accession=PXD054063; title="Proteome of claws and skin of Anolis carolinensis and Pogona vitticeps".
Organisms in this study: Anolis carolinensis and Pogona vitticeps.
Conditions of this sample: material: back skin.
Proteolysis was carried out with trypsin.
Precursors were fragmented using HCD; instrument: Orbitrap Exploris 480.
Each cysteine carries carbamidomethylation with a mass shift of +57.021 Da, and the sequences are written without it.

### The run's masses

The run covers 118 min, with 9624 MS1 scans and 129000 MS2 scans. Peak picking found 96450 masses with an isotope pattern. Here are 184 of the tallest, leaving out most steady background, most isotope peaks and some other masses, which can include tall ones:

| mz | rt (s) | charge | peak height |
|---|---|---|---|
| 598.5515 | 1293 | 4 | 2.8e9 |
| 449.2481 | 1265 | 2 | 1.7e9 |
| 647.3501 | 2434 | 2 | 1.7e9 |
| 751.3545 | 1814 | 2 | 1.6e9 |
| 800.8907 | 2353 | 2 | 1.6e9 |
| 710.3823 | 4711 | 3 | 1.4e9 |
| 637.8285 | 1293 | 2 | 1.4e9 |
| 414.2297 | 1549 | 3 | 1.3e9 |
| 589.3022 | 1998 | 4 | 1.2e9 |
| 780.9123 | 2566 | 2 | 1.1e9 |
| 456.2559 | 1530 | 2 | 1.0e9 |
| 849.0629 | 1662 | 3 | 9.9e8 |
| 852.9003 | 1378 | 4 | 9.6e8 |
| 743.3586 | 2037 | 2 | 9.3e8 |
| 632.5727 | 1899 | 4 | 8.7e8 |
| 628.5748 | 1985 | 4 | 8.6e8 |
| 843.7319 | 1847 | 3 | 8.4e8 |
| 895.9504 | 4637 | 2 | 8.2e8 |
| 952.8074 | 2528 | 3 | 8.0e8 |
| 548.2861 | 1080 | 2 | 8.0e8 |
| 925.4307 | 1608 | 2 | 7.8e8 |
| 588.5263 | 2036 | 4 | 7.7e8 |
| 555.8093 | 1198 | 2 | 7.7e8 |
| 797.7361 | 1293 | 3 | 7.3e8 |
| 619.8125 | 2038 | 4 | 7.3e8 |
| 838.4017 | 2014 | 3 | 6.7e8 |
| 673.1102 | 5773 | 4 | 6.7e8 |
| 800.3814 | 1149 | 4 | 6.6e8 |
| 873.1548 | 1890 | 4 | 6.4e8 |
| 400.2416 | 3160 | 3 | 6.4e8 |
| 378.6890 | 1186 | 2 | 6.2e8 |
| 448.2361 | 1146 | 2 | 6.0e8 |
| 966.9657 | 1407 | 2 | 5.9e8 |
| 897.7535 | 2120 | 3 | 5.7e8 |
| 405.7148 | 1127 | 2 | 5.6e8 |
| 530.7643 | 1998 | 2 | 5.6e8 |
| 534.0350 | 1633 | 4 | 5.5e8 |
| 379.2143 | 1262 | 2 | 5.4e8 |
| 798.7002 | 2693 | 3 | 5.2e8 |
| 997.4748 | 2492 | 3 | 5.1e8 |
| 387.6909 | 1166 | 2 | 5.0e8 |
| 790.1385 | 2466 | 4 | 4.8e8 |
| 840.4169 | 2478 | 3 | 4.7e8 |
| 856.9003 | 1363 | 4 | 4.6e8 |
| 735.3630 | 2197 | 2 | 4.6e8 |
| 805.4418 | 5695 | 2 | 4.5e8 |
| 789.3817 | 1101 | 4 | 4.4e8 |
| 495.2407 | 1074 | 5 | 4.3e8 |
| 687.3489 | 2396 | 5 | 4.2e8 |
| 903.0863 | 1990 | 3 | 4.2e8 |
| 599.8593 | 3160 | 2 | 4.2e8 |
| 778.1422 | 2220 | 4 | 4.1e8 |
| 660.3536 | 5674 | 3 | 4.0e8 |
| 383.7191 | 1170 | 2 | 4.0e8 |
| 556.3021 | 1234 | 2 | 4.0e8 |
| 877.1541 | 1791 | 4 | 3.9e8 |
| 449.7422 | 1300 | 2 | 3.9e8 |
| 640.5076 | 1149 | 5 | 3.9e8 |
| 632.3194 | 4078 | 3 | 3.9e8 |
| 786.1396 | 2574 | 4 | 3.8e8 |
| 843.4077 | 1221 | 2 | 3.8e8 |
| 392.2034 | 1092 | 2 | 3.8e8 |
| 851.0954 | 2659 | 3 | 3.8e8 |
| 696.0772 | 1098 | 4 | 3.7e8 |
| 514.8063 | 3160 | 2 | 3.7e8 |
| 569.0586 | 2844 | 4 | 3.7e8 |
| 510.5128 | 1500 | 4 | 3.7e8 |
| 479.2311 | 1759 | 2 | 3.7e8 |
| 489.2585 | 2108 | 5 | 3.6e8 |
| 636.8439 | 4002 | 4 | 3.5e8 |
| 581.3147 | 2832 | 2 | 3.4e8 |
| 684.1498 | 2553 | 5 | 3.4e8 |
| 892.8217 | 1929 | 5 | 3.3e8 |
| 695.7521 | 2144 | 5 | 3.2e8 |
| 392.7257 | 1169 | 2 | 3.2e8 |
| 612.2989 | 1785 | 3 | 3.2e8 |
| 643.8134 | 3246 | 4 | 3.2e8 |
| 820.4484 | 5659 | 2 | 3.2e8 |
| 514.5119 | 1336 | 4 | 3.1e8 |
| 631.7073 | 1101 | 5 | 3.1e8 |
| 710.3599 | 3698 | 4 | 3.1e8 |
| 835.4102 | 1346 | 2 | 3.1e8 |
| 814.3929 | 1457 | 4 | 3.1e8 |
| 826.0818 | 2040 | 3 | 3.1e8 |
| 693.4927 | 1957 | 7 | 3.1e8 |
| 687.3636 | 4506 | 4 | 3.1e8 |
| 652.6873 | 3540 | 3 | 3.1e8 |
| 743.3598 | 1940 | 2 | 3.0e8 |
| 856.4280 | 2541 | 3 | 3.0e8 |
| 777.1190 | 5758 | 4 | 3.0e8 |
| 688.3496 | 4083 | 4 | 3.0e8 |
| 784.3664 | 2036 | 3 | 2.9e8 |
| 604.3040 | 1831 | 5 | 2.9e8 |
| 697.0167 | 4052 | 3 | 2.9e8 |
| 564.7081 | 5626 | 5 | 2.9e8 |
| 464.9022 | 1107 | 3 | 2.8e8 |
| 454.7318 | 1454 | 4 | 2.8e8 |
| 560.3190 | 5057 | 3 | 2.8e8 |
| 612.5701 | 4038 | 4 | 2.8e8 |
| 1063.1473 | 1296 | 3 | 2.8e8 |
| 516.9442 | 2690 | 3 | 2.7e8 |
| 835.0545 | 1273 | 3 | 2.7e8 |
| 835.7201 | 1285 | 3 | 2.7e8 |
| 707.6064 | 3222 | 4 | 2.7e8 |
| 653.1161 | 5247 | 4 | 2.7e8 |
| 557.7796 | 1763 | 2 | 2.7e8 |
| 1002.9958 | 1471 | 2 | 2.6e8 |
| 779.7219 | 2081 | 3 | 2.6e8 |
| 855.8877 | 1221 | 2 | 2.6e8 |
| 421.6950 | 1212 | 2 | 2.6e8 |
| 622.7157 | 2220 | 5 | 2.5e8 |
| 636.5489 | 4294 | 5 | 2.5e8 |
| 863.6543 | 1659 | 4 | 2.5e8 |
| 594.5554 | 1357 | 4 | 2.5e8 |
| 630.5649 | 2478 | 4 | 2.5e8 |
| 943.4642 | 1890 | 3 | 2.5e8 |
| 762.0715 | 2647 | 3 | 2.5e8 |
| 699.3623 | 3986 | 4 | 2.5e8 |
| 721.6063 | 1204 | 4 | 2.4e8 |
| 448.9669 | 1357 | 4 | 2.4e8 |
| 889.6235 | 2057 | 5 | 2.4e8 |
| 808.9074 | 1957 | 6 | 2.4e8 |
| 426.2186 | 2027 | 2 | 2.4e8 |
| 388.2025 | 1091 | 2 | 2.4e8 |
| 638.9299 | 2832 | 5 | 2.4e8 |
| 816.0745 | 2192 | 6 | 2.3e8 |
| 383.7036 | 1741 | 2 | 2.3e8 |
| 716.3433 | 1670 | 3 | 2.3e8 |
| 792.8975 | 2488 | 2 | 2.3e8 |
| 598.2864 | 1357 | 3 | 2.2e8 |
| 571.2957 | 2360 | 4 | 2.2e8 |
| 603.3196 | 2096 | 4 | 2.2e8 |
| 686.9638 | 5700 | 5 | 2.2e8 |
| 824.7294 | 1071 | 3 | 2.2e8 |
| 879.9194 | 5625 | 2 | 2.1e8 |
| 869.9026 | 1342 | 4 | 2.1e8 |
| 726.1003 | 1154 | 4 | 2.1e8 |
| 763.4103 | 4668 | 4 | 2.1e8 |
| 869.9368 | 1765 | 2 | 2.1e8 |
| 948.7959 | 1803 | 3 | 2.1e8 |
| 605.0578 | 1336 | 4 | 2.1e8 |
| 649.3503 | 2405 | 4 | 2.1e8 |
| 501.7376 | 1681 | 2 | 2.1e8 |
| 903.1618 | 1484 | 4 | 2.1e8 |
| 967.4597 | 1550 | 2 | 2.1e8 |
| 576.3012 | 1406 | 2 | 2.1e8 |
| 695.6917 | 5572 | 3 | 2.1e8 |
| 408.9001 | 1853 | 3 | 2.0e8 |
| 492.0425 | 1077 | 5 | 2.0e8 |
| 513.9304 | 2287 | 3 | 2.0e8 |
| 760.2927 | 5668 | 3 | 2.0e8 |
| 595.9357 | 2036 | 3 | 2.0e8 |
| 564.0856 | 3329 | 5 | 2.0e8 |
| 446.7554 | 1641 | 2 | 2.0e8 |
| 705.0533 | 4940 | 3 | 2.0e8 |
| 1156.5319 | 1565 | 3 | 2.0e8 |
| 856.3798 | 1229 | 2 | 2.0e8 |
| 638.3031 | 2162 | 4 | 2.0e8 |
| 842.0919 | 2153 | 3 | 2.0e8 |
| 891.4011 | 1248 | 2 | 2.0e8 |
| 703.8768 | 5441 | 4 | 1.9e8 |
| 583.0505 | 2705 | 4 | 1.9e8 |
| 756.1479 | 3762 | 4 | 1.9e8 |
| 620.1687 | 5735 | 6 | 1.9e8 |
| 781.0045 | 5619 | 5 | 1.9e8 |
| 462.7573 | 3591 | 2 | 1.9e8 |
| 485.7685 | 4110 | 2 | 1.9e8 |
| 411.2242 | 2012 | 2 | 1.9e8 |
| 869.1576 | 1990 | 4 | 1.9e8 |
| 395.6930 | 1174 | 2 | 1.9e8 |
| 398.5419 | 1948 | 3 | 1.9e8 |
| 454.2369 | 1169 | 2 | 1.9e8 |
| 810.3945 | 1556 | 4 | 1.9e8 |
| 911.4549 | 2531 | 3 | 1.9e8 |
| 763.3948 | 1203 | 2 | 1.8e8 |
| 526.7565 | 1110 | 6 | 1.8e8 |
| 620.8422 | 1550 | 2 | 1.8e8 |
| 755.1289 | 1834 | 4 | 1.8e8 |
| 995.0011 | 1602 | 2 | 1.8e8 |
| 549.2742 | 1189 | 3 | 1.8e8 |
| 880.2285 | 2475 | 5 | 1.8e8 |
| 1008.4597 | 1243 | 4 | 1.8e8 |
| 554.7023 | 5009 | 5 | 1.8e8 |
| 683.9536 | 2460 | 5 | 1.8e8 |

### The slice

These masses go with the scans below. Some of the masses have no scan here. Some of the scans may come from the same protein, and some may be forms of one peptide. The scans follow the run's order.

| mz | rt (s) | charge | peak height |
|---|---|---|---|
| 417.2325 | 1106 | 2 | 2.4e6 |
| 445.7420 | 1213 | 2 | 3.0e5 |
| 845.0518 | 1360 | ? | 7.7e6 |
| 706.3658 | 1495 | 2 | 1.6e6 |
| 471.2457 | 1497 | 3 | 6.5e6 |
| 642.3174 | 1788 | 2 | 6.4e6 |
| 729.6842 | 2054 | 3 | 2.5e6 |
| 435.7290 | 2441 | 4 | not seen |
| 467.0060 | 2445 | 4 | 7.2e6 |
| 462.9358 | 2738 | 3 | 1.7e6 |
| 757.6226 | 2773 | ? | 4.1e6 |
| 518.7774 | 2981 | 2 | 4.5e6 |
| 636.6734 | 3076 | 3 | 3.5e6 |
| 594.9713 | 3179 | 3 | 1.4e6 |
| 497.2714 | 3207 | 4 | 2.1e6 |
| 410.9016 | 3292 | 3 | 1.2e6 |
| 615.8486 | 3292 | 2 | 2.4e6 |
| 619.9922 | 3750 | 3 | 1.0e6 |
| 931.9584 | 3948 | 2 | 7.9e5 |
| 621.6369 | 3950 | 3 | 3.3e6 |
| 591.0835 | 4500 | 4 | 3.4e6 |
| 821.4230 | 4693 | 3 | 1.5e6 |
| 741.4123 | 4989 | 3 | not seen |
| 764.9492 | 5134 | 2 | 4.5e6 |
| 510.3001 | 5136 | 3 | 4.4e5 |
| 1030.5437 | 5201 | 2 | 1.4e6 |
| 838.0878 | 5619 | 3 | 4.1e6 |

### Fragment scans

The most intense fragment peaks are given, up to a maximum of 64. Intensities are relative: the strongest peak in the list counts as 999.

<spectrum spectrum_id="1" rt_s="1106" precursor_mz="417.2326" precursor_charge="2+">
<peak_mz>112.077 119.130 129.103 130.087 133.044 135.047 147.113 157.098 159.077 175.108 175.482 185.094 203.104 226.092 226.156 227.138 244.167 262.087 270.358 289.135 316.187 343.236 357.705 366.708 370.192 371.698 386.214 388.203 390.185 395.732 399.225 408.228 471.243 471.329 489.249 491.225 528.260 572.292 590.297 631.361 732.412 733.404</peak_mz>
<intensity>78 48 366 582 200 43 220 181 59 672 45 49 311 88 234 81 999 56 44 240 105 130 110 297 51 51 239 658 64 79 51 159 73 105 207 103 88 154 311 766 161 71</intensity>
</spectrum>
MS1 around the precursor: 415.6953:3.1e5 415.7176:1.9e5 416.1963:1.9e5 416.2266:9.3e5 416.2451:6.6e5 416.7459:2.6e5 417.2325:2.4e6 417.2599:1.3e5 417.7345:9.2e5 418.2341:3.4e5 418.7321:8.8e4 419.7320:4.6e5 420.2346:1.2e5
Sequence: TTCKVPK, high, 99%
Assignments:
- 147.113: y(1)
- 244.167: y(2)
- 343.236: y(3)
- 471.329: y(4)
- 631.361: y(5)
- 316.187: y(5)²⁺
- 732.412: y(6)
- 366.708: y(6)²⁺
- 203.104: b(2)
- 491.225: b(4)
- 590.297: b(5)
- 129.103: y(1)-H2O
- 130.087: y(1)-NH3
- 226.156: y(2)-H2O
- 227.138: y(2)-NH3
- 357.705: y(6)-H2O²⁺
- 185.094: b(2)-H2O
- 572.292: b(5)-H2O
- 175.108: a(2)
- 408.228: p-H2O²⁺
- 262.087: internal TC
- 289.135: internal CK
- 388.203: internal CKV
- 390.185: internal TCK
- 489.249: internal TCKV
- 133.044: imm(C(cam))

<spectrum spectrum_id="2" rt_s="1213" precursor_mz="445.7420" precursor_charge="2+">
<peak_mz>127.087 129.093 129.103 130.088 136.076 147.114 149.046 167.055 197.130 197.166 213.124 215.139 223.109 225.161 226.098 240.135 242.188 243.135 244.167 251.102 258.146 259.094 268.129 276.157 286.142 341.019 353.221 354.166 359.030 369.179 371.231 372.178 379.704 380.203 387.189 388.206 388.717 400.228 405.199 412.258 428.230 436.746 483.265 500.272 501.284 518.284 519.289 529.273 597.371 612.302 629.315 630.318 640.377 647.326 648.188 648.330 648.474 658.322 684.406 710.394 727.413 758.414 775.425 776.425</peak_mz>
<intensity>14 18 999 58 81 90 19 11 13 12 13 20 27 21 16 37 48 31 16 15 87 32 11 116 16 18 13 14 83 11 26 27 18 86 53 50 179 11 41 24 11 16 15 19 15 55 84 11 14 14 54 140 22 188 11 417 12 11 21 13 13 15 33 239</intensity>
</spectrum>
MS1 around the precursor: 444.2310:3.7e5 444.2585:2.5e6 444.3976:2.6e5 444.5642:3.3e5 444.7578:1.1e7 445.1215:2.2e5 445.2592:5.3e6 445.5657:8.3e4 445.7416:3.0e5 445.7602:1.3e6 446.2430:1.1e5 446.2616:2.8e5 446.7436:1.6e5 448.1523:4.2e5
Sequence: [Carbamyl]-YSGKPAPK, low, 40%; alternatively YSGK[Carbamyl]PAPK, very low, 5%; alternatively anything else, low, 55%
Positional isomers that this scan does not fully resolve.
Assignments (first sequence):
- 147.114: y(1)
- 244.167: y(2)
- 412.258: y(4)
- 597.371: y(6)
- 684.406: y(7)
- 129.103: y(1)-H2O
- 130.088: y(1)-NH3
- 136.076: imm(Y)

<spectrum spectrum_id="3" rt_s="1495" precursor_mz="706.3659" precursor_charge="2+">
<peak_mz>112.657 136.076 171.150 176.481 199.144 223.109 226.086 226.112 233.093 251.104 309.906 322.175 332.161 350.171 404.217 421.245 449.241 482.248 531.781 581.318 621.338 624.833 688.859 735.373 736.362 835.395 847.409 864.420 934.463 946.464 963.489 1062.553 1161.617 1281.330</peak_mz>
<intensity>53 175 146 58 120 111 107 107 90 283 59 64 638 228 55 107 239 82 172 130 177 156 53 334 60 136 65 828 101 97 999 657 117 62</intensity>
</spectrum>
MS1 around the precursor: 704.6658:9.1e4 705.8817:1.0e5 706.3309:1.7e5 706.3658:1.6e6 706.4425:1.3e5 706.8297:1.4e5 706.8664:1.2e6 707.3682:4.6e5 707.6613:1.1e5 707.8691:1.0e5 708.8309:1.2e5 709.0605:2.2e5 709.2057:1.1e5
Sequence: YSVVVENSSGSRK, high, 99%
Assignments:
- 621.338: y(6)
- 735.373: y(7)
- 864.420: y(8)
- 963.489: y(9)
- 482.248: y(9)²⁺
- 1062.553: y(10)
- 531.781: y(10)²⁺
- 1161.617: y(11)
- 581.318: y(11)²⁺
- 624.833: y(12)²⁺
- 251.104: b(2)
- 350.171: b(3)
- 449.241: b(4)
- 946.464: y(9)-NH3
- 233.093: b(2)-H2O
- 332.161: b(3)-H2O
- 223.109: a(2)
- 322.175: a(3)
- 421.245: a(4)
- 171.150: internal VV-CO
- 199.144: internal VV
- 136.076: imm(Y)

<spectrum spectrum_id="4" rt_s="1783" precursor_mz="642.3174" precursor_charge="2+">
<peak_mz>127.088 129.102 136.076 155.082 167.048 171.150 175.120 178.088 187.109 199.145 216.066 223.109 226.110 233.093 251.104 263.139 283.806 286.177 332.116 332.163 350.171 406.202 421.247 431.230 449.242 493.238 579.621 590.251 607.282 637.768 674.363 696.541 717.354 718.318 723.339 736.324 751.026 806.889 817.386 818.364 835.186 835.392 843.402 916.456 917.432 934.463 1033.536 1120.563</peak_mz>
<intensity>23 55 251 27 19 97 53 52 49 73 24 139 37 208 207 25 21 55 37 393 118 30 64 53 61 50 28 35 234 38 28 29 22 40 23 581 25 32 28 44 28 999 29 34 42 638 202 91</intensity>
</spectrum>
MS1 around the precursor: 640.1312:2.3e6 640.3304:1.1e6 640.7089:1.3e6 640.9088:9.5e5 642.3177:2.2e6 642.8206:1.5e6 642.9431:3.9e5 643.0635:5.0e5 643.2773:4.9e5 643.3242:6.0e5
Compared with scan 3, this peptide measures about 128.10 Da lighter. Recurring here: that scan's b(2), b(3) and b(4). Shifted by that mass: scan 3's y(6) to 493.238 (y(5) here), y(7) to 607.282 (y(6) here), y(8) to 736.324 (y(7) here), y(9) to 835.392 (y(8) here), y(10) to 934.463 (y(9) here).
Sequence: YSVVVENSSGSR, high, 99%
Assignments:
- 175.120: y(1)
- 406.202: y(4)
- 493.238: y(5)
- 607.282: y(6)
- 736.324: y(7)
- 835.392: y(8)
- 934.463: y(9)
- 1033.536: y(10)
- 1120.563: y(11)
- 251.104: b(2)
- 350.171: b(3)
- 449.242: b(4)
- 590.251: y(6)-NH3
- 718.318: y(7)-H2O
- 817.386: y(8)-H2O
- 818.364: y(8)-NH3
- 916.456: y(9)-H2O
- 917.432: y(9)-NH3
- 233.093: b(2)-H2O
- 332.163: b(3)-H2O
- 431.230: b(4)-H2O
- 223.109: a(2)
- 421.247: a(4)
- 171.150: internal VV-CO
- 187.109: internal SV
- 199.145: internal VV
- 286.177: internal SVV
- 136.076: imm(Y)

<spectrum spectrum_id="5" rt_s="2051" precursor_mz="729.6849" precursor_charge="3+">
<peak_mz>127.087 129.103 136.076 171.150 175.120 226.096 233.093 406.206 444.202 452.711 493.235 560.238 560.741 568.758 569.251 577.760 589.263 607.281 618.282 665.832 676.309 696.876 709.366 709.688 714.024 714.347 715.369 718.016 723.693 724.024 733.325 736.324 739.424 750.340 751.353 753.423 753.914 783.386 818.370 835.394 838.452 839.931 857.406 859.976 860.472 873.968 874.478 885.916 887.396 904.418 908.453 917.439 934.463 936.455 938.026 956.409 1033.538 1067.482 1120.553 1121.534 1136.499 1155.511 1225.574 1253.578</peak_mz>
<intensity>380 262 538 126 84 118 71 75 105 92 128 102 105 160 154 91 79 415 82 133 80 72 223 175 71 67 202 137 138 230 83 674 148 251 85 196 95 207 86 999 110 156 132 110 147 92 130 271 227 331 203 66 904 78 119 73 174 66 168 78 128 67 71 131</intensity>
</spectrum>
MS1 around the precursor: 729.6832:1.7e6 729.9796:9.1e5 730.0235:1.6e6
Against scan 4, this peptide measures about 903.41 Da heavier. Shared peaks include scan 4's y(4), y(5), y(6), y(7), y(8), y(9), y(10) and y(11). Moved by the same mass: that scan's b(3) to 1253.578 (b(11) here).
Sequence: STREDSGK[Carbamyl]YSVVVENSSGSR, fairly high, 90%
Assignments:
- 175.120: y(1)
- 406.206: y(4)
- 493.235: y(5)
- 607.281: y(6)
- 736.324: y(7)
- 835.394: y(8)
- 934.463: y(9)
- 1033.538: y(10)
- 1120.553: y(11)
- 857.406: y(16)²⁺
- 589.263: b(5)
- 733.325: b(7)
- 904.418: b(8)
- 452.711: b(8)²⁺
- 1067.482: b(9)
- 577.760: b(10)²⁺
- 1253.578: b(11)
- 818.370: y(8)-NH3
- 917.439: y(9)-NH3
- 887.396: b(8)-NH3
- 444.202: b(8)-NH3²⁺
- 1136.499: b(10)-H2O
- 568.758: b(10)-H2O²⁺
- 569.251: b(10)-NH3²⁺
- 618.282: b(11)-H2O²⁺
- 136.076: imm(Y)

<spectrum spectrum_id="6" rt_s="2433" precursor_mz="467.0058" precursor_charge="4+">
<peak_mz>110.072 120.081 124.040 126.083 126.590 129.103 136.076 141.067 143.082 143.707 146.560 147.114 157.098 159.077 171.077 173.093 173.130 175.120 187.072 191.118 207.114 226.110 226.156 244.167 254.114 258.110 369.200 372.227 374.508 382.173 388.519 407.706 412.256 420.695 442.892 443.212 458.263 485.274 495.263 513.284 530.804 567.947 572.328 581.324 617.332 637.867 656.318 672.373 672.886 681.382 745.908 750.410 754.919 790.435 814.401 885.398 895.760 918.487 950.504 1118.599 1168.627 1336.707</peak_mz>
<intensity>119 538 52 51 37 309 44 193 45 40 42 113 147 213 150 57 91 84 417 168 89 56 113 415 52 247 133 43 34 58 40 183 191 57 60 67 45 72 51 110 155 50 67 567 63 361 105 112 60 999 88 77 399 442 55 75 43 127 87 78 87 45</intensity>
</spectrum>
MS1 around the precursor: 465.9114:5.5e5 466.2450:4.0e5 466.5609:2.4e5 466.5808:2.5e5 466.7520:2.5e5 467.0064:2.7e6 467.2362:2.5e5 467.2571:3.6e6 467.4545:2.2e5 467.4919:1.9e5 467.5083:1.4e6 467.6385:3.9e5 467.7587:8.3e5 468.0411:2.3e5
Sequence: VGEAFSLTGRYSGKPAPK, high, 99%
Assignments:
- 147.114: y(1)
- 244.167: y(2)
- 412.256: y(4)
- 530.804: y(10)²⁺
- 581.324: y(11)²⁺
- 637.867: y(12)²⁺
- 681.382: y(13)²⁺
- 754.919: y(14)²⁺
- 790.435: y(15)²⁺
- 157.098: b(2)
- 226.156: y(2)-H2O
- 672.373: y(13)-H2O²⁺
- 745.908: y(14)-H2O²⁺
- 129.103: a(2)
- 141.067: internal TG-H2O
- 159.077: internal TG
- 187.072: internal GE
- 258.110: internal GEA
- 120.081: imm(F)
- 136.076: imm(Y)

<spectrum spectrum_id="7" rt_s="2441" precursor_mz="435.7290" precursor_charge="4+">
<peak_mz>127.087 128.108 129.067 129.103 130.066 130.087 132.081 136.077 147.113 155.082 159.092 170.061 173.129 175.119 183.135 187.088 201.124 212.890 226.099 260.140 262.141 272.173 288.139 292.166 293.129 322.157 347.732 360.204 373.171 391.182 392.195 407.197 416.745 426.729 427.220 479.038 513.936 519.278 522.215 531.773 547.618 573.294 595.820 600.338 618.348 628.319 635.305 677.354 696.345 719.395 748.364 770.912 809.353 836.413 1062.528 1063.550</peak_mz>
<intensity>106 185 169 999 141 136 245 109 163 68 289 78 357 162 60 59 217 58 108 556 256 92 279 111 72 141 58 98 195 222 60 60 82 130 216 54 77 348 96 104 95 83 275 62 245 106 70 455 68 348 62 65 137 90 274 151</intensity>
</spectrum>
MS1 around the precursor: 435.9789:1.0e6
Sequence: VTWYKDDITVKEDK, high, 99%
Assignments:
- 147.113: y(1)
- 262.141: y(2)
- 391.182: y(3)
- 519.278: y(4)
- 260.140: y(4)²⁺
- 618.348: y(5)
- 719.395: y(6)
- 360.204: y(6)²⁺
- 416.745: y(7)²⁺
- 1062.528: y(9)
- 531.773: y(9)²⁺
- 595.820: y(10)²⁺
- 677.354: y(11)²⁺
- 513.936: y(12)³⁺
- 547.618: y(13)³⁺
- 201.124: b(2)
- 129.103: y(1)-H2O
- 130.087: y(1)-NH3
- 373.171: y(3)-H2O
- 187.088: y(3)-H2O²⁺
- 600.338: y(5)-H2O
- 173.129: a(2)
- 292.166: internal YK
- 407.197: internal YKD
- 136.077: imm(Y)
- 159.092: imm(W)

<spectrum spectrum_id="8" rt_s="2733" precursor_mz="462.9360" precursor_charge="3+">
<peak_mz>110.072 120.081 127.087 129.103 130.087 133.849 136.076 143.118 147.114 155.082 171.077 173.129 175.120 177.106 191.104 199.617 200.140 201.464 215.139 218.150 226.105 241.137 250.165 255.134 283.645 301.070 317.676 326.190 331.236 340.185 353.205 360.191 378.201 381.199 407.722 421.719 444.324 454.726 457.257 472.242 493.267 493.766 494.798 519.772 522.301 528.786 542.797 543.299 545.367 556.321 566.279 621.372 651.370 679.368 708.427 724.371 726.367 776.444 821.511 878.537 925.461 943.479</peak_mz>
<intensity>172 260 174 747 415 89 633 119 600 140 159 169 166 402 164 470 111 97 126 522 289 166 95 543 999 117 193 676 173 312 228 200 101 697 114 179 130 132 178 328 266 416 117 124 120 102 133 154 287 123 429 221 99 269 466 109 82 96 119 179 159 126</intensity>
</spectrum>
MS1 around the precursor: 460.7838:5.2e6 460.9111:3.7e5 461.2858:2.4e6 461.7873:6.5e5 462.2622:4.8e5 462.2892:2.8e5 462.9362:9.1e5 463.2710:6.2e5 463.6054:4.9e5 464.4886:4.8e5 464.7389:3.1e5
Sequence: RSHQGIYTLLAK, high, 99%
Assignments:
- 147.114: y(1)
- 218.150: y(2)
- 331.236: y(3)
- 444.324: y(4)
- 545.367: y(5)
- 708.427: y(6)
- 821.511: y(7)
- 878.537: y(8)
- 381.199: b(3)
- 191.104: b(3)²⁺
- 255.134: b(4)²⁺
- 566.279: b(5)
- 283.645: b(5)²⁺
- 679.368: b(6)
- 340.185: b(6)²⁺
- 421.719: b(7)²⁺
- 943.479: b(8)
- 472.242: b(8)²⁺
- 528.786: b(9)²⁺
- 129.103: y(1)-H2O
- 130.087: y(1)-NH3
- 200.140: y(2)-H2O
- 494.798: y(9)-H2O²⁺
- 925.461: b(8)-H2O
- 519.772: b(9)-H2O²⁺
- 353.205: a(3)
- 651.370: a(6)
- 457.257: p-NH3³⁺
- 215.139: internal TL
- 360.191: internal IYT-H2O
- 378.201: internal IYT
- 110.072: imm(H)
- 136.076: imm(Y)

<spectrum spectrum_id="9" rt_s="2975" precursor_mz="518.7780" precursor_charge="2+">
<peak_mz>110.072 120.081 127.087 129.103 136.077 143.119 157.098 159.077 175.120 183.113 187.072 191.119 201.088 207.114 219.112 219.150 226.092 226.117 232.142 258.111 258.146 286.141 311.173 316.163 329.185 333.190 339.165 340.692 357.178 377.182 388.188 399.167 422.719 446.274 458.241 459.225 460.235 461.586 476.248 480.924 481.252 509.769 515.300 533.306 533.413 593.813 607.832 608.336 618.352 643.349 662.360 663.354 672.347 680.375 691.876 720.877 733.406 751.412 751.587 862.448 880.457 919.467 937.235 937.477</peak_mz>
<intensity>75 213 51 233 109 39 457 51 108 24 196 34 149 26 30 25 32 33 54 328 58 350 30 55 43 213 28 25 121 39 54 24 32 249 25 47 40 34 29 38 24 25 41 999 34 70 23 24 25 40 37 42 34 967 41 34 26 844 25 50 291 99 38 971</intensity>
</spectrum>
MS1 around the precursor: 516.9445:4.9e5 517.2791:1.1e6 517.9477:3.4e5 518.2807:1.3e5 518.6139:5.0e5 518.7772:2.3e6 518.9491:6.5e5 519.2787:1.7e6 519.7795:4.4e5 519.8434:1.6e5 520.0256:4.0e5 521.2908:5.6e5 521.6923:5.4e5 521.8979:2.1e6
Sequence: VGEAFSLTGR, high, 99%
Assignments:
- 175.120: y(1)
- 232.142: y(2)
- 333.190: y(3)
- 446.274: y(4)
- 533.306: y(5)
- 680.375: y(6)
- 340.692: y(6)²⁺
- 751.412: y(7)
- 880.457: y(8)
- 937.477: y(9)
- 157.098: b(2)
- 286.141: b(3)
- 357.178: b(4)
- 316.163: y(3)-NH3
- 515.300: y(5)-H2O
- 662.360: y(6)-H2O
- 663.354: y(6)-NH3
- 733.406: y(7)-H2O
- 919.467: y(9)-H2O
- 460.235: y(9)-H2O²⁺
- 339.165: b(4)-H2O
- 129.103: a(2)
- 258.146: a(3)
- 329.185: a(4)
- 509.769: p-H2O²⁺
- 159.077: internal TG
- 187.072: internal GE
- 191.119: internal AF-CO
- 201.088: internal EA
- 219.112: internal AF
- 258.111: internal GEA
- 120.081: imm(F)

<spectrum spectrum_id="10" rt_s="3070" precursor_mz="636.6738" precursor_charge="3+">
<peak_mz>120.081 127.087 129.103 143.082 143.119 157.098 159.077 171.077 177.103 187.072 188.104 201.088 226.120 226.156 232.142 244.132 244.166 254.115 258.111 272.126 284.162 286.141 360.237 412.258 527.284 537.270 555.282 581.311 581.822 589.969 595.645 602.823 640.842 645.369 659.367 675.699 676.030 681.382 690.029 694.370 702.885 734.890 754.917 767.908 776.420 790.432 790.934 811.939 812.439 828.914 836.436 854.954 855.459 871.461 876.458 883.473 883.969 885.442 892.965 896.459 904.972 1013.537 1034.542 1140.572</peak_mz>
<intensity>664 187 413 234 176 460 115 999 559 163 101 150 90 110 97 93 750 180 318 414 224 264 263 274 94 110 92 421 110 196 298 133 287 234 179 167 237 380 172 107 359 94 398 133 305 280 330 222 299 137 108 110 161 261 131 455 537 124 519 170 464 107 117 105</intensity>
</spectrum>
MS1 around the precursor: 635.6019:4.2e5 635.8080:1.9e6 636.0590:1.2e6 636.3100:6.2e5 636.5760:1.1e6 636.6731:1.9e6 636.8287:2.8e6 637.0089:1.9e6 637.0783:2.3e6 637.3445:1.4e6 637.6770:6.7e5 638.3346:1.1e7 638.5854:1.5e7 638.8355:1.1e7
Relative to scan 6, the neutral mass is about 43.01 Da heavier. Shared peaks include that scan's b(2), y(2) and y(4). Shifted by that mass, divided by the ion's charge: scan 6's y(11)²⁺ to 602.823, y(12)²⁺ to 659.367, y(13)²⁺ to 702.885, y(14)²⁺ to 776.420, y(15)²⁺ to 811.939.
Sequence: VGEAFSLTGRYSGK[Carbamyl]PAPK, low, 60%; alternatively anything else, low, 40%
Assignments:
- 244.166: y(2)
- 412.258: y(4)
- 602.823: y(11)²⁺
- 659.367: y(12)²⁺
- 702.885: y(13)²⁺
- 776.420: y(14)²⁺
- 811.939: y(15)²⁺
- 876.458: y(16)²⁺
- 904.972: y(17)²⁺
- 157.098: b(2)
- 286.141: b(3)
- 226.156: y(2)-H2O
- 694.370: y(13)-NH3²⁺
- 767.908: y(14)-NH3²⁺
- 896.459: y(17)-NH3²⁺
- 129.103: a(2)
- 258.111: internal GEA
- 120.081: imm(F)
- 812.439: y(15)²⁺ isotope

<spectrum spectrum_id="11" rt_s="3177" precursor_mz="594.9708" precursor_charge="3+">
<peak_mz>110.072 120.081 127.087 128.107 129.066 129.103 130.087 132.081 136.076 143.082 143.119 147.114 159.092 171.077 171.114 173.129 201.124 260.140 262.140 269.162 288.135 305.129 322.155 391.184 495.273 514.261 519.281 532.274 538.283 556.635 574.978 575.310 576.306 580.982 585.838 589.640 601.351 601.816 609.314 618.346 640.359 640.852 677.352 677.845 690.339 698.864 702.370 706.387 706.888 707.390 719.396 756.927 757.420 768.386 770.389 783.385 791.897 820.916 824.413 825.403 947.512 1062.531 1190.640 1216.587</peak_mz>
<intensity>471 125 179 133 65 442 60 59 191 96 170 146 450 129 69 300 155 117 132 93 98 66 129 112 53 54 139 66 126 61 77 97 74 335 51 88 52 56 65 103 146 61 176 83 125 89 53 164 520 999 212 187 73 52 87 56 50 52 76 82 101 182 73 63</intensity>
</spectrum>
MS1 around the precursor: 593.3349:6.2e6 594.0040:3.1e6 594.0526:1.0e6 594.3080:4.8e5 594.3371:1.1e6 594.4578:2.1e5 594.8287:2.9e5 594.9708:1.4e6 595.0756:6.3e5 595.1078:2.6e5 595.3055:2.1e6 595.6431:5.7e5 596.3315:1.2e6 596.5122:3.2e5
Relative to scan 7, the neutral mass is about 43.00 Da heavier. Shared peaks include scan 7's y(2), y(3), y(4), y(4)²⁺, y(5), y(6), y(9) and y(11)²⁺.
Sequence: [Carbamyl]-VTWYKDDITVKEDK, medium, 70%; alternatively VTWYK[Carbamyl]DDITVKEDK, very low, 10%; alternatively anything else, very low, 20%
Positional isomers that this scan does not fully resolve.
Assignments (first sequence):
- 147.114: y(1)
- 262.140: y(2)
- 391.184: y(3)
- 519.281: y(4)
- 260.140: y(4)²⁺
- 618.346: y(5)
- 719.396: y(6)
- 947.512: y(8)
- 1062.531: y(9)
- 1190.640: y(10)
- 677.352: y(11)²⁺
- 770.389: y(12)²⁺
- 820.916: y(13)²⁺
- 143.082: b(1)
- 129.103: y(1)-H2O
- 130.087: y(1)-NH3
- 702.370: y(6)-NH3
- 136.076: imm(Y)
- 159.092: imm(W)

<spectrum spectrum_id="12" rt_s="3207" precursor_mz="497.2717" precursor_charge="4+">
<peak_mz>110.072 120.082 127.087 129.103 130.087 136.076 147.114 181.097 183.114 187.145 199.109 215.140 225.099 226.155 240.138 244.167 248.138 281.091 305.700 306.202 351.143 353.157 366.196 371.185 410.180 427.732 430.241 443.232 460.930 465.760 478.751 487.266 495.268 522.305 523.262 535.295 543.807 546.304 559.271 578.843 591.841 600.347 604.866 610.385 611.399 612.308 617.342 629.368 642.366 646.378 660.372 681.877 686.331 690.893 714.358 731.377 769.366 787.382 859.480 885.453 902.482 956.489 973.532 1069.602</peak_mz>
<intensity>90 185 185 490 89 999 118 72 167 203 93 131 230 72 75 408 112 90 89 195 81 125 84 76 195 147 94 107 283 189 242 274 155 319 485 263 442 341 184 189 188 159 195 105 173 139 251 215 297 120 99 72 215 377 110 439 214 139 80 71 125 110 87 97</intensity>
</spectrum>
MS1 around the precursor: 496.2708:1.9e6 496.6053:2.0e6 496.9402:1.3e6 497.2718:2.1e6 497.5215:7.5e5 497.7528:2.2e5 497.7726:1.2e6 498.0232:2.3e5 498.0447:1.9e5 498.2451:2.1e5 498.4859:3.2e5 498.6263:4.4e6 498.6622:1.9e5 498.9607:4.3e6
Sequence: SHQGIYTLLAK[Carbamyl]NAGGERK, medium, 75%; alternatively anything else, very low, 25%
Assignments:
- 147.114: y(1)
- 546.304: y(5)
- 617.342: y(6)
- 731.377: y(7)
- 366.196: y(7)²⁺
- 902.482: y(8)
- 973.532: y(9)
- 487.266: y(9)²⁺
- 543.807: y(10)²⁺
- 600.347: y(11)²⁺
- 225.099: b(2)
- 353.157: b(3)
- 410.180: b(4)
- 523.262: b(5)
- 686.331: b(6)
- 787.382: b(7)
- 129.103: y(1)-H2O
- 130.087: y(1)-NH3
- 714.358: y(7)-NH3
- 885.453: y(8)-NH3
- 443.232: y(8)-NH3²⁺
- 956.489: y(9)-NH3
- 478.751: y(9)-NH3²⁺
- 535.295: y(10)-NH3²⁺
- 591.841: y(11)-NH3²⁺
- 642.366: y(12)-NH3²⁺
- 769.366: b(7)-H2O
- 495.268: a(5)
- 187.145: internal TL-CO
- 215.140: internal TL
- 110.072: imm(H)
- 136.076: imm(Y)

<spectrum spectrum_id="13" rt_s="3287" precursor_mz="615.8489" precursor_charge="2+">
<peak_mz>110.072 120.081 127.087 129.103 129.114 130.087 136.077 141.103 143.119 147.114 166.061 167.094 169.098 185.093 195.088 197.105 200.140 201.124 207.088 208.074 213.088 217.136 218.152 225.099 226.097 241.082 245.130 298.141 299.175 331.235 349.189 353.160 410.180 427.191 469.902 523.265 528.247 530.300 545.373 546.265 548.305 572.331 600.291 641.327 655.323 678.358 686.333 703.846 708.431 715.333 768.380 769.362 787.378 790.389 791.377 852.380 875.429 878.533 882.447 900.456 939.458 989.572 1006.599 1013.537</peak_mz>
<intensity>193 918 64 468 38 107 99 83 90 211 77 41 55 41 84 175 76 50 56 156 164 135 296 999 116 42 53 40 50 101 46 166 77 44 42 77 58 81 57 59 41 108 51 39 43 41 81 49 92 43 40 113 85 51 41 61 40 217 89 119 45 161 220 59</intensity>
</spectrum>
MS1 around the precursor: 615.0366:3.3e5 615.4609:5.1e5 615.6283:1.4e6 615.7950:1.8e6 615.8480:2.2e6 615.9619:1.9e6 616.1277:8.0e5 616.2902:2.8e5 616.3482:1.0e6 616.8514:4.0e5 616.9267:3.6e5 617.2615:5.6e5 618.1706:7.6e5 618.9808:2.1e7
Relative to scan 8, the neutral mass is about 156.10 Da lighter. Recurring here: scan 8's y(1), y(2), y(3), y(5), y(6) and y(8). Shifted by that mass: scan 8's b(3) to 225.099 (b(2) here), b(5) to 410.180 (b(4) here), b(6) to 523.265 (b(5) here), b(8) to 787.378 (b(7) here).
Sequence: SHQGIYTLLAK, high, 99%
Assignments:
- 147.114: y(1)
- 218.152: y(2)
- 331.235: y(3)
- 545.373: y(5)
- 708.431: y(6)
- 878.533: y(8)
- 1006.599: y(9)
- 572.331: y(10)²⁺
- 225.099: b(2)
- 353.160: b(3)
- 410.180: b(4)
- 523.265: b(5)
- 686.333: b(6)
- 787.378: b(7)
- 900.456: b(8)
- 1013.537: b(9)
- 129.103: y(1)-H2O
- 130.087: y(1)-NH3
- 200.140: y(2)-H2O
- 201.124: y(2)-NH3
- 989.572: y(9)-NH3
- 207.088: b(2)-H2O
- 769.362: b(7)-H2O
- 882.447: b(8)-H2O
- 197.105: a(2)
- 299.175: internal QGI
- 110.072: imm(H)
- 136.077: imm(Y)

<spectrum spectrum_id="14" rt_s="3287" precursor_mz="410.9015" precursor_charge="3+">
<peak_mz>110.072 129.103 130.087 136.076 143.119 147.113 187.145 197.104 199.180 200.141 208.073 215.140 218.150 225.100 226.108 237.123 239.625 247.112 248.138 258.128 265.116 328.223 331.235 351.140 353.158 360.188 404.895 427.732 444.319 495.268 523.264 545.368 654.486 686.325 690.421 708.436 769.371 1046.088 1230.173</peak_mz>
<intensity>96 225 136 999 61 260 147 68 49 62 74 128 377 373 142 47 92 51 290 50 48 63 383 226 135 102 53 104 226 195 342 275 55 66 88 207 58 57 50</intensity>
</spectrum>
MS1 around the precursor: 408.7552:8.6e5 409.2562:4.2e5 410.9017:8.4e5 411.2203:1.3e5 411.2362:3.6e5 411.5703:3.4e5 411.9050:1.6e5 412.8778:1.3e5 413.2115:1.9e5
The same neutral mass as scan 13, at another charge and at about the same time. Shared peaks include scan 13's b(3), b(5), b(6), y(1), y(2), y(3), y(5) and y(6).
Sequence: SHQGIYTLLAK, high, 99%
Assignments:
- 147.113: y(1)
- 218.150: y(2)
- 331.235: y(3)
- 444.319: y(4)
- 545.368: y(5)
- 708.436: y(6)
- 225.100: b(2)
- 353.158: b(3)
- 523.264: b(5)
- 686.325: b(6)
- 129.103: y(1)-H2O
- 130.087: y(1)-NH3
- 200.141: y(2)-H2O
- 690.421: y(6)-H2O
- 769.371: b(7)-H2O
- 197.104: a(2)
- 495.268: a(5)
- 404.895: p-H2O³⁺
- 187.145: internal TL-CO
- 215.140: internal TL
- 328.223: internal TLL
- 110.072: imm(H)
- 136.076: imm(Y)

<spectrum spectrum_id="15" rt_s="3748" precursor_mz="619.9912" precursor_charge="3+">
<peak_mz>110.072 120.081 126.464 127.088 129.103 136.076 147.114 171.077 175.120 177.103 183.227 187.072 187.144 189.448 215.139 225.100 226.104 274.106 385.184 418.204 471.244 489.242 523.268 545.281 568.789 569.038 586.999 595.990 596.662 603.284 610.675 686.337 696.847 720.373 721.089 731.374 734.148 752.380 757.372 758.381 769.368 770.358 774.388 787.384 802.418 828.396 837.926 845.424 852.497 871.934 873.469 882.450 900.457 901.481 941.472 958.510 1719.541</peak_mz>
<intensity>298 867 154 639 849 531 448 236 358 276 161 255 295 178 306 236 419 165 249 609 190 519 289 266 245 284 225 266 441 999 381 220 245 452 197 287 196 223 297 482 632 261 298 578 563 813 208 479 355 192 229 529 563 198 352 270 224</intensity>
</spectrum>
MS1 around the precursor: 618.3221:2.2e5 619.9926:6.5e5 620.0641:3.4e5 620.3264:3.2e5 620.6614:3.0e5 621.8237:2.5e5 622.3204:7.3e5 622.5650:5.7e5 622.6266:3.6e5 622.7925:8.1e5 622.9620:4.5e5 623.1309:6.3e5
Against scan 13, the neutral mass is about 627.27 Da heavier. Shared peaks include scan 13's b(2), b(5), b(6), b(7) and b(8). Shifted by that mass: that scan's y(1) to 774.388 (y(7) here), y(2) to 845.424 (y(8) here), y(3) to 958.510 (y(9) here).
Sequence: SHQGIYTLLAK[Carbamyl]NAGGER, fairly high, 90%
Assignments:
- 175.120: y(1)
- 418.204: y(4)
- 489.242: y(5)
- 603.284: y(6)
- 774.388: y(7)
- 845.424: y(8)
- 958.510: y(9)
- 225.100: b(2)
- 523.268: b(5)
- 686.337: b(6)
- 787.384: b(7)
- 900.457: b(8)
- 757.372: y(7)-NH3
- 828.396: y(8)-NH3
- 941.472: y(9)-NH3
- 471.244: y(9)-NH3²⁺
- 769.368: b(7)-H2O
- 770.358: b(7)-NH3
- 385.184: b(7)-H2O²⁺
- 882.450: b(8)-H2O
- 187.072: internal GE
- 187.144: internal TL-CO
- 215.139: internal TL
- 110.072: imm(H)
- 136.076: imm(Y)

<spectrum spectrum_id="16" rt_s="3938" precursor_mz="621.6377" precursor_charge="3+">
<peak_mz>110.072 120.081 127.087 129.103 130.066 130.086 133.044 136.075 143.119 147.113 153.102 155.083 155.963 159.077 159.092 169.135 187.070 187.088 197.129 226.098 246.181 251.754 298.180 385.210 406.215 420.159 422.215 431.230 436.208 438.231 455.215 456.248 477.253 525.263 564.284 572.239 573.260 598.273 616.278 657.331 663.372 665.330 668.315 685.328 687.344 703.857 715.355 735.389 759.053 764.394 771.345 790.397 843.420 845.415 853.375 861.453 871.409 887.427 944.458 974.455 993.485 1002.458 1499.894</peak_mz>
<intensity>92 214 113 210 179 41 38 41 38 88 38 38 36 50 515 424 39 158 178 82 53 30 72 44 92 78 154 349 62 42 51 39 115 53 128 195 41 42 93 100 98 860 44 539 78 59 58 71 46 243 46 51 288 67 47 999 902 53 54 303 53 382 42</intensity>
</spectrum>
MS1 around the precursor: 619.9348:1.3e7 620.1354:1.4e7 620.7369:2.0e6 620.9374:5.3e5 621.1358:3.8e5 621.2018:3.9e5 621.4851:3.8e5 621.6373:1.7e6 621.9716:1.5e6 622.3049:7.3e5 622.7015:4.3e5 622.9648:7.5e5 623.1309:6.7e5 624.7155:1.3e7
Sequence: DANRDIWMPVTSACVK, high, 99%
Assignments:
- 147.113: y(1)
- 246.181: y(2)
- 406.215: y(3)
- 477.253: y(4)
- 564.284: y(5)
- 665.330: y(6)
- 764.394: y(7)
- 861.453: y(8)
- 431.230: y(8)²⁺
- 703.857: y(12)²⁺
- 187.070: b(2)
- 572.239: b(5)
- 685.328: b(6)
- 871.409: b(7)
- 436.208: b(7)²⁺
- 1002.458: b(8)
- 129.103: y(1)-H2O
- 130.086: y(1)-NH3
- 159.077: a(2)
- 657.331: a(6)
- 974.455: a(8)
- 169.135: internal PV-CO
- 197.129: internal PV
- 298.180: internal PVT
- 385.210: internal PVTS
- 420.159: internal TSAC
- 456.248: internal PVTSA
- 616.278: internal PVTSAC
- 133.044: imm(C(cam))
- 159.092: imm(W)

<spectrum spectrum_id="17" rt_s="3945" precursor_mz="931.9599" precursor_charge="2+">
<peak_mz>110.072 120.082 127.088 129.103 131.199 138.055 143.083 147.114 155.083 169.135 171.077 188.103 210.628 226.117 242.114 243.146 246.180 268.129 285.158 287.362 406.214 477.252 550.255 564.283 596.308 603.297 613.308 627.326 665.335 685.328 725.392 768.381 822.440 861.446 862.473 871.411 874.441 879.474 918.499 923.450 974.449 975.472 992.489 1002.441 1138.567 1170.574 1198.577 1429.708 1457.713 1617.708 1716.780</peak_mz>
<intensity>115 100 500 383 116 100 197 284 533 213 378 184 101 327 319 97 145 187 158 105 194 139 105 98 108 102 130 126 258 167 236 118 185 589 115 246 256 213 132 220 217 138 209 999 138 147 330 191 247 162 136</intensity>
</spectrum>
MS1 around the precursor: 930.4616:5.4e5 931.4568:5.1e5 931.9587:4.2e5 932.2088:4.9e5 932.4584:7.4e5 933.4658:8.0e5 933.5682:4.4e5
Same neutral mass as scan 16, at another charge and at about the same time. Recurring here: that scan's b(8), y(1), y(2), y(3), y(4), y(5), y(6) and y(8).
Sequence: DANRDIWMPVTSACVK, fairly high, 90%
Assignments:
- 147.114: y(1)
- 246.180: y(2)
- 406.214: y(3)
- 477.252: y(4)
- 564.283: y(5)
- 665.335: y(6)
- 861.446: y(8)
- 992.489: y(9)
- 874.441: y(15)²⁺
- 685.328: b(6)
- 871.411: b(7)
- 1002.441: b(8)
- 550.255: b(9)²⁺
- 1198.577: b(10)
- 1457.713: b(13)
- 1617.708: b(14)
- 1716.780: b(15)
- 129.103: y(1)-H2O
- 975.472: y(9)-NH3
- 974.449: a(8)
- 1170.574: a(10)
- 923.450: p-NH3²⁺

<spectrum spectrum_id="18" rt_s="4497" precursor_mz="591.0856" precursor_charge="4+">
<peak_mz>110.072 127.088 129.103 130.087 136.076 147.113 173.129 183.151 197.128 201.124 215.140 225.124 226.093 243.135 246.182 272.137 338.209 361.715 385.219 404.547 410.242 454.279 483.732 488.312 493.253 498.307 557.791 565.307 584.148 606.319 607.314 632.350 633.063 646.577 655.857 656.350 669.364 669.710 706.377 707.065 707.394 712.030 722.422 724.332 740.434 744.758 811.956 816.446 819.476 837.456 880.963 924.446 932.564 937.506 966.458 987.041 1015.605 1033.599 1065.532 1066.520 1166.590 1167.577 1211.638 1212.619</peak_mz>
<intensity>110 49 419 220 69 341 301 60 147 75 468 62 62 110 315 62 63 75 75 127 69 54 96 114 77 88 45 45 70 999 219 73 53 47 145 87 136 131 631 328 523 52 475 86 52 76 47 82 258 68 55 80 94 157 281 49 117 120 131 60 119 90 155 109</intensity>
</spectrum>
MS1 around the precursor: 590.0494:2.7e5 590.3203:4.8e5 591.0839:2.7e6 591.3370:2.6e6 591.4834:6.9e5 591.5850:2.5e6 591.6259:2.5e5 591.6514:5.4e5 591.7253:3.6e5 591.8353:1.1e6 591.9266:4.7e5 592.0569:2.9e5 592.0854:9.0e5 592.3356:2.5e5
Sequence: ELLIRDPITVPERPEDLEVK, high, 99%
Assignments:
- 147.113: y(1)
- 246.182: y(2)
- 488.312: y(4)
- 557.791: y(9)²⁺
- 1211.638: y(10)
- 606.319: y(10)²⁺
- 404.547: y(10)³⁺
- 655.857: y(11)²⁺
- 706.377: y(12)²⁺
- 669.364: y(17)³⁺
- 707.065: y(18)³⁺
- 744.758: y(19)³⁺
- 243.135: b(2)
- 740.434: b(6)
- 937.506: b(16)²⁺
- 129.103: y(1)-H2O
- 130.087: y(1)-NH3
- 225.124: b(2)-H2O
- 338.209: b(3)-H2O
- 722.422: b(6)-H2O
- 361.715: b(6)-H2O²⁺
- 819.476: b(7)-H2O
- 410.242: b(7)-H2O²⁺
- 932.564: b(8)-H2O
- 1033.599: b(9)-H2O
- 215.140: a(2)
- 173.129: internal TV-CO
- 197.128: internal VP
- 201.124: internal TV
- 272.137: internal RD
- 385.219: internal IRD
- 498.307: internal LIRD
- 724.332: internal PERPED
- 707.394: y(18)³⁺ isotope

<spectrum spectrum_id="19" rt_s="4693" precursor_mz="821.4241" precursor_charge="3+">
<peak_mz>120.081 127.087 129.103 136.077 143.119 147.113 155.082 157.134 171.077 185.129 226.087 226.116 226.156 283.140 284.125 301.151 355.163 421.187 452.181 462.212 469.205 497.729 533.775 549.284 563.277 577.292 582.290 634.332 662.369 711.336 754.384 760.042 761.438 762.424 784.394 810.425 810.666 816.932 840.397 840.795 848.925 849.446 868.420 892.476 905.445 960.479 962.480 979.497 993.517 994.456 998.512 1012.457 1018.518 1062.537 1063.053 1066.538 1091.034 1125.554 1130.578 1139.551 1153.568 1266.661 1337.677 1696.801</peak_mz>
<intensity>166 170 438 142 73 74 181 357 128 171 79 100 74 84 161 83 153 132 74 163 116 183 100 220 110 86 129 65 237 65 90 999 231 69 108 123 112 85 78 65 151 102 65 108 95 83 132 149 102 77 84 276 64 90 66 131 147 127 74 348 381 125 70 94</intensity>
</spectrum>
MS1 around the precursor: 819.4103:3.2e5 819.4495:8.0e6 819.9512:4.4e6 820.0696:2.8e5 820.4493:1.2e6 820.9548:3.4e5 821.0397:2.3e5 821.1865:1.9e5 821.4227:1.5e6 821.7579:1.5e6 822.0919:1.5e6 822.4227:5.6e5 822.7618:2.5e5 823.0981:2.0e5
Sequence: ALPGEANIEETAISSSMVIKNCK, fairly high, 90%
Assignments:
- 147.113: y(1)
- 421.187: y(3)
- 549.284: y(4)
- 662.369: y(5)
- 761.438: y(6)
- 892.476: y(7)
- 979.497: y(8)
- 1066.538: y(9)
- 533.775: y(9)²⁺
- 1153.568: y(10)
- 577.292: y(10)²⁺
- 1266.661: y(11)
- 1337.677: y(12)
- 784.394: y(14)²⁺
- 1696.801: y(15)
- 848.925: y(15)²⁺
- 905.445: y(16)²⁺
- 962.480: y(17)²⁺
- 1062.537: y(19)²⁺
- 1091.034: y(20)²⁺
- 1139.551: y(21)²⁺
- 760.042: y(21)³⁺
- 185.129: b(2)
- 1125.554: b(11)
- 129.103: y(1)-H2O
- 840.397: y(15)-NH3²⁺
- 157.134: a(2)
- 127.087: internal PG-CO
- 155.082: internal PG
- 284.125: internal PGE
- 355.163: internal PGEA
- 469.205: internal PGEAN
- 582.290: internal PGEANI

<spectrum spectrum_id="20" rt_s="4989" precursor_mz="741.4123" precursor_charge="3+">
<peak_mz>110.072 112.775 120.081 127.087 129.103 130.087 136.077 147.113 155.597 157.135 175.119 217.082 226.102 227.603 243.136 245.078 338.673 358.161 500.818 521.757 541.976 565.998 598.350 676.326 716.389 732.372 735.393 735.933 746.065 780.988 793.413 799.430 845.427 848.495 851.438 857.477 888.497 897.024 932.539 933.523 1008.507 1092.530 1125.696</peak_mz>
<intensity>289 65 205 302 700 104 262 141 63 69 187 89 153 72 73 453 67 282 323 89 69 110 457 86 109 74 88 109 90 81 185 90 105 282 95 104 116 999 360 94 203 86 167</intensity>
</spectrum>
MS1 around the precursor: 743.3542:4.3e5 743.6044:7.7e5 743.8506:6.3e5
Sequence: DEIAPPQLELDIRDKLTVR at M+1, fairly high, 90%
Assignments:
- 175.119: y(1)
- 500.818: y(8)²⁺
- 735.933: y(12)²⁺
- 848.495: y(14)²⁺
- 897.024: y(15)²⁺
- 932.539: y(16)²⁺
- 245.078: b(2)
- 358.161: b(3)
- 217.082: a(2)
- 243.136: internal EI

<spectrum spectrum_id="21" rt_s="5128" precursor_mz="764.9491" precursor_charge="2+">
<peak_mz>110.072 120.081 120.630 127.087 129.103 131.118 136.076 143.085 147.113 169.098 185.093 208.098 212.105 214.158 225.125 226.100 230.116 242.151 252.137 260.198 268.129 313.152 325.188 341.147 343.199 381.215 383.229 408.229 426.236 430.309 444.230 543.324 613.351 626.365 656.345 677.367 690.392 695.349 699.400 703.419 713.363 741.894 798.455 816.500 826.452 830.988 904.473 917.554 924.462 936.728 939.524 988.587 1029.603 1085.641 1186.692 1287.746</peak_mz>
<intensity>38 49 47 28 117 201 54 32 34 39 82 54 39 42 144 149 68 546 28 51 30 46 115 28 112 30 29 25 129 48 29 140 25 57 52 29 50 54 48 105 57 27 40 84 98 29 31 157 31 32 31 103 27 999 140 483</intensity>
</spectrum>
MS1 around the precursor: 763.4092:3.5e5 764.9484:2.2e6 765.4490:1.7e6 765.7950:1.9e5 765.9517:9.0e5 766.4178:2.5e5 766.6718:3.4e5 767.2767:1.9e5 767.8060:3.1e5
Sequence: IQTTPATLCLGILK, high, 99%
Assignments:
- 147.113: y(1)
- 260.198: y(2)
- 430.309: y(4)
- 703.419: y(6)
- 816.500: y(7)
- 917.554: y(8)
- 988.587: y(9)
- 1085.641: y(10)
- 543.324: y(10)²⁺
- 1186.692: y(11)
- 1287.746: y(12)
- 242.151: b(2)
- 343.199: b(3)
- 129.103: y(1)-H2O
- 699.400: y(13)-H2O²⁺
- 225.125: b(2)-NH3
- 325.188: b(3)-H2O
- 426.236: b(4)-H2O
- 214.158: a(2)
- 169.098: internal PA
- 212.105: internal QT-H2O
- 230.116: internal QT
- 383.229: internal PATL
- 444.230: internal LCLG
- 656.345: internal PATLCL

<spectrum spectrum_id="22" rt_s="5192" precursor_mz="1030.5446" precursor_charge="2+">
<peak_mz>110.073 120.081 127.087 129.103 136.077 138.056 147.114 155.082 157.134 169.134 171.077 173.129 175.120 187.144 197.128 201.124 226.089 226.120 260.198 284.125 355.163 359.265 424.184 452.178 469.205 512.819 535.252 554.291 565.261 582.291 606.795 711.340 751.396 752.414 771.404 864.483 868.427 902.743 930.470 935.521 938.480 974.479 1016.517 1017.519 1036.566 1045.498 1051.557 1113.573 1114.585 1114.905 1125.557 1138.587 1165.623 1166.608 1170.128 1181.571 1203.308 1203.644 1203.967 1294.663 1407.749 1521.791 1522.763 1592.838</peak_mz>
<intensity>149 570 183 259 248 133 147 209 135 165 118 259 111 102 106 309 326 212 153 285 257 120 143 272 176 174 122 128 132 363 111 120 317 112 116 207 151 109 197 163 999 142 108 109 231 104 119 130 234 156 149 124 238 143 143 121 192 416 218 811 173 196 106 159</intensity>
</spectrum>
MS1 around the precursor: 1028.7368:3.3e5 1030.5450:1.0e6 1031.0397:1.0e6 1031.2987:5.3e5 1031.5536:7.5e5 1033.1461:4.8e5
Relative to scan 19, this peptide measures about 402.18 Da lighter. Shared peaks include that scan's b(11) and y(1). Moved by the same mass: scan 19's y(5) to 260.198 (y(2) here), y(6) to 359.265 (y(3) here), y(10) to 751.396 (y(7) here), y(11) to 864.483 (y(8) here), y(12) to 935.521 (y(9) here).
Sequence: ALPGEANIEETAISSSMVIK, fairly high, 90%
Assignments:
- 147.114: y(1)
- 260.198: y(2)
- 359.265: y(3)
- 751.396: y(7)
- 864.483: y(8)
- 935.521: y(9)
- 1036.566: y(10)
- 1165.623: y(11)
- 1294.663: y(12)
- 1407.749: y(13)
- 1521.791: y(14)
- 1592.838: y(15)
- 938.480: y(18)²⁺
- 1125.557: b(11)
- 129.103: y(1)-H2O
- 157.134: a(2)
- 284.125: internal PGE
- 355.163: internal PGEA
- 469.205: internal PGEAN
- 582.291: internal PGEANI

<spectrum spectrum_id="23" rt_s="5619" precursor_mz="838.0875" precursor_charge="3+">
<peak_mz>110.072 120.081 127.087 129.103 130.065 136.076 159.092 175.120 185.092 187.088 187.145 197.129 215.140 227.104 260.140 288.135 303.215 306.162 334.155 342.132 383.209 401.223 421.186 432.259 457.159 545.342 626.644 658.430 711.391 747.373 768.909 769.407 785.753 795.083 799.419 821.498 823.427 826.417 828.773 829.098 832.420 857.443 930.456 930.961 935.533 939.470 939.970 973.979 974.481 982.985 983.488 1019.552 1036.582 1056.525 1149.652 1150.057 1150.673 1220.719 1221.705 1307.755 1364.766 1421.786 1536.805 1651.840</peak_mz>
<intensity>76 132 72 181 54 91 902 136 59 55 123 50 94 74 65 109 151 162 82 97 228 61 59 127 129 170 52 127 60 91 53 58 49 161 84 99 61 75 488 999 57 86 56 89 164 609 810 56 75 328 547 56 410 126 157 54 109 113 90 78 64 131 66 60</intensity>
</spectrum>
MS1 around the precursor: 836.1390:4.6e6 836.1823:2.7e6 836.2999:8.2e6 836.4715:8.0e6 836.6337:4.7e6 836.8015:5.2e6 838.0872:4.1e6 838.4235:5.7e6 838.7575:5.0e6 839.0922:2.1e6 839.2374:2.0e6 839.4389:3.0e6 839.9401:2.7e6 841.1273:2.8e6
Sequence: LTWFSPEDDGGSAITNYIIEKR, high, 99%
Assignments:
- 175.120: y(1)
- 303.215: y(2)
- 432.259: y(3)
- 545.342: y(4)
- 658.430: y(5)
- 821.498: y(6)
- 935.533: y(7)
- 1036.582: y(8)
- 1149.652: y(9)
- 1220.719: y(10)
- 1307.755: y(11)
- 1364.766: y(12)
- 1421.786: y(13)
- 711.391: y(13)²⁺
- 1536.805: y(14)
- 768.909: y(14)²⁺
- 1651.840: y(15)
- 826.417: y(15)²⁺
- 939.470: y(17)²⁺
- 982.985: y(18)²⁺
- 1056.525: y(19)²⁺
- 215.140: b(2)
- 401.223: b(3)
- 1019.552: y(8)-NH3
- 930.456: y(17)-H2O²⁺
- 930.961: y(17)-NH3²⁺
- 973.979: y(18)-H2O²⁺
- 974.481: y(18)-NH3²⁺
- 197.129: b(2)-H2O
- 383.209: b(3)-H2O
- 187.145: a(2)
- 832.420: p-NH3³⁺
- 185.092: internal SP
- 227.104: internal PE
- 260.140: internal TW-CO
- 288.135: internal TW
- 306.162: internal WF-CO
- 334.155: internal WF
- 342.132: internal PED
- 421.186: internal WFS
- 457.159: internal PEDD
- 120.081: imm(F)
- 136.076: imm(Y)
- 159.092: imm(W)
- 769.407: y(14)²⁺ isotope
- 939.970: y(17)²⁺ isotope
- 983.488: y(18)²⁺ isotope

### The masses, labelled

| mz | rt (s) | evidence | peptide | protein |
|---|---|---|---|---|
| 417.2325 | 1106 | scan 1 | TTCKVPK | TTN |
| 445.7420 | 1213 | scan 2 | [Carbamyl]-YSGKPAPK (only a guess) | TTN, if the peptide is right |
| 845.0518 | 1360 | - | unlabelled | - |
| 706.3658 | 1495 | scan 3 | YSVVVENSSGSRK | TTN |
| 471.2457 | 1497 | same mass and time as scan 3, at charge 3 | YSVVVENSSGSRK | TTN |
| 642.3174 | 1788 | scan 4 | YSVVVENSSGSR | TTN |
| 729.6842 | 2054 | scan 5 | STREDSGK[Carbamyl]YSVVVENSSGSR | TTN |
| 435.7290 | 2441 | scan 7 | VTWYKDDITVKEDK | TTN |
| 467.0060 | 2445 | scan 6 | VGEAFSLTGRYSGKPAPK | TTN |
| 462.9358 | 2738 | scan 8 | RSHQGIYTLLAK | TTN |
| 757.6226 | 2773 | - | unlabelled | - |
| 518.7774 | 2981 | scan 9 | VGEAFSLTGR | TTN |
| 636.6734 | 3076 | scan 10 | VGEAFSLTGRYSGK[Carbamyl]PAPK (uncertain) | TTN, if the peptide is right |
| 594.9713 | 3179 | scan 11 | [Carbamyl]-VTWYKDDITVKEDK (uncertain) | TTN, if the peptide is right |
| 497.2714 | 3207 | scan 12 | SHQGIYTLLAK[Carbamyl]NAGGERK (uncertain) | TTN, if the peptide is right |
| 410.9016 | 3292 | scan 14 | SHQGIYTLLAK | TTN |
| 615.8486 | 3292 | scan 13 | SHQGIYTLLAK | TTN |
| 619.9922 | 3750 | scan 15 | SHQGIYTLLAK[Carbamyl]NAGGER | TTN |
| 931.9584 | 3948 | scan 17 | DANRDIWMPVTSACVK | TTN |
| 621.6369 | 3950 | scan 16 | DANRDIWMPVTSACVK | TTN |
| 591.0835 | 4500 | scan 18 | ELLIRDPITVPERPEDLEVK | TTN |
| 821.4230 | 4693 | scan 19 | ALPGEANIEETAISSSMVIKNCK | TTN |
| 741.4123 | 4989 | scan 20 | DEIAPPQLELDIRDKLTVR at M+1 | TTN |
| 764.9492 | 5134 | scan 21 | IQTTPATLCLGILK | TTN |
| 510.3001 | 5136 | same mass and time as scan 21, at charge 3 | IQTTPATLCLGILK | TTN |
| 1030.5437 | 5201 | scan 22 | ALPGEANIEETAISSSMVIK | TTN |
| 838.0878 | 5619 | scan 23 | LTWFSPEDDGGSAITNYIIEKR | TTN |

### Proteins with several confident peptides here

- Scans 1, 3, 4, 5, 6, 7, 8, 9, 13, 14, 15, 16, 17, 18, 19, 20, 21, 22 and 23: 17 peptides of Titin (TTN, A0ABM5EUM0). These scans cover residues 18639-18679, 18710-18731, 18782-18801, 18888-18938, 18942-18976 and 19028-19050 of its 35318 residues. Scans 2, 10, 11 and 12 may belong here too.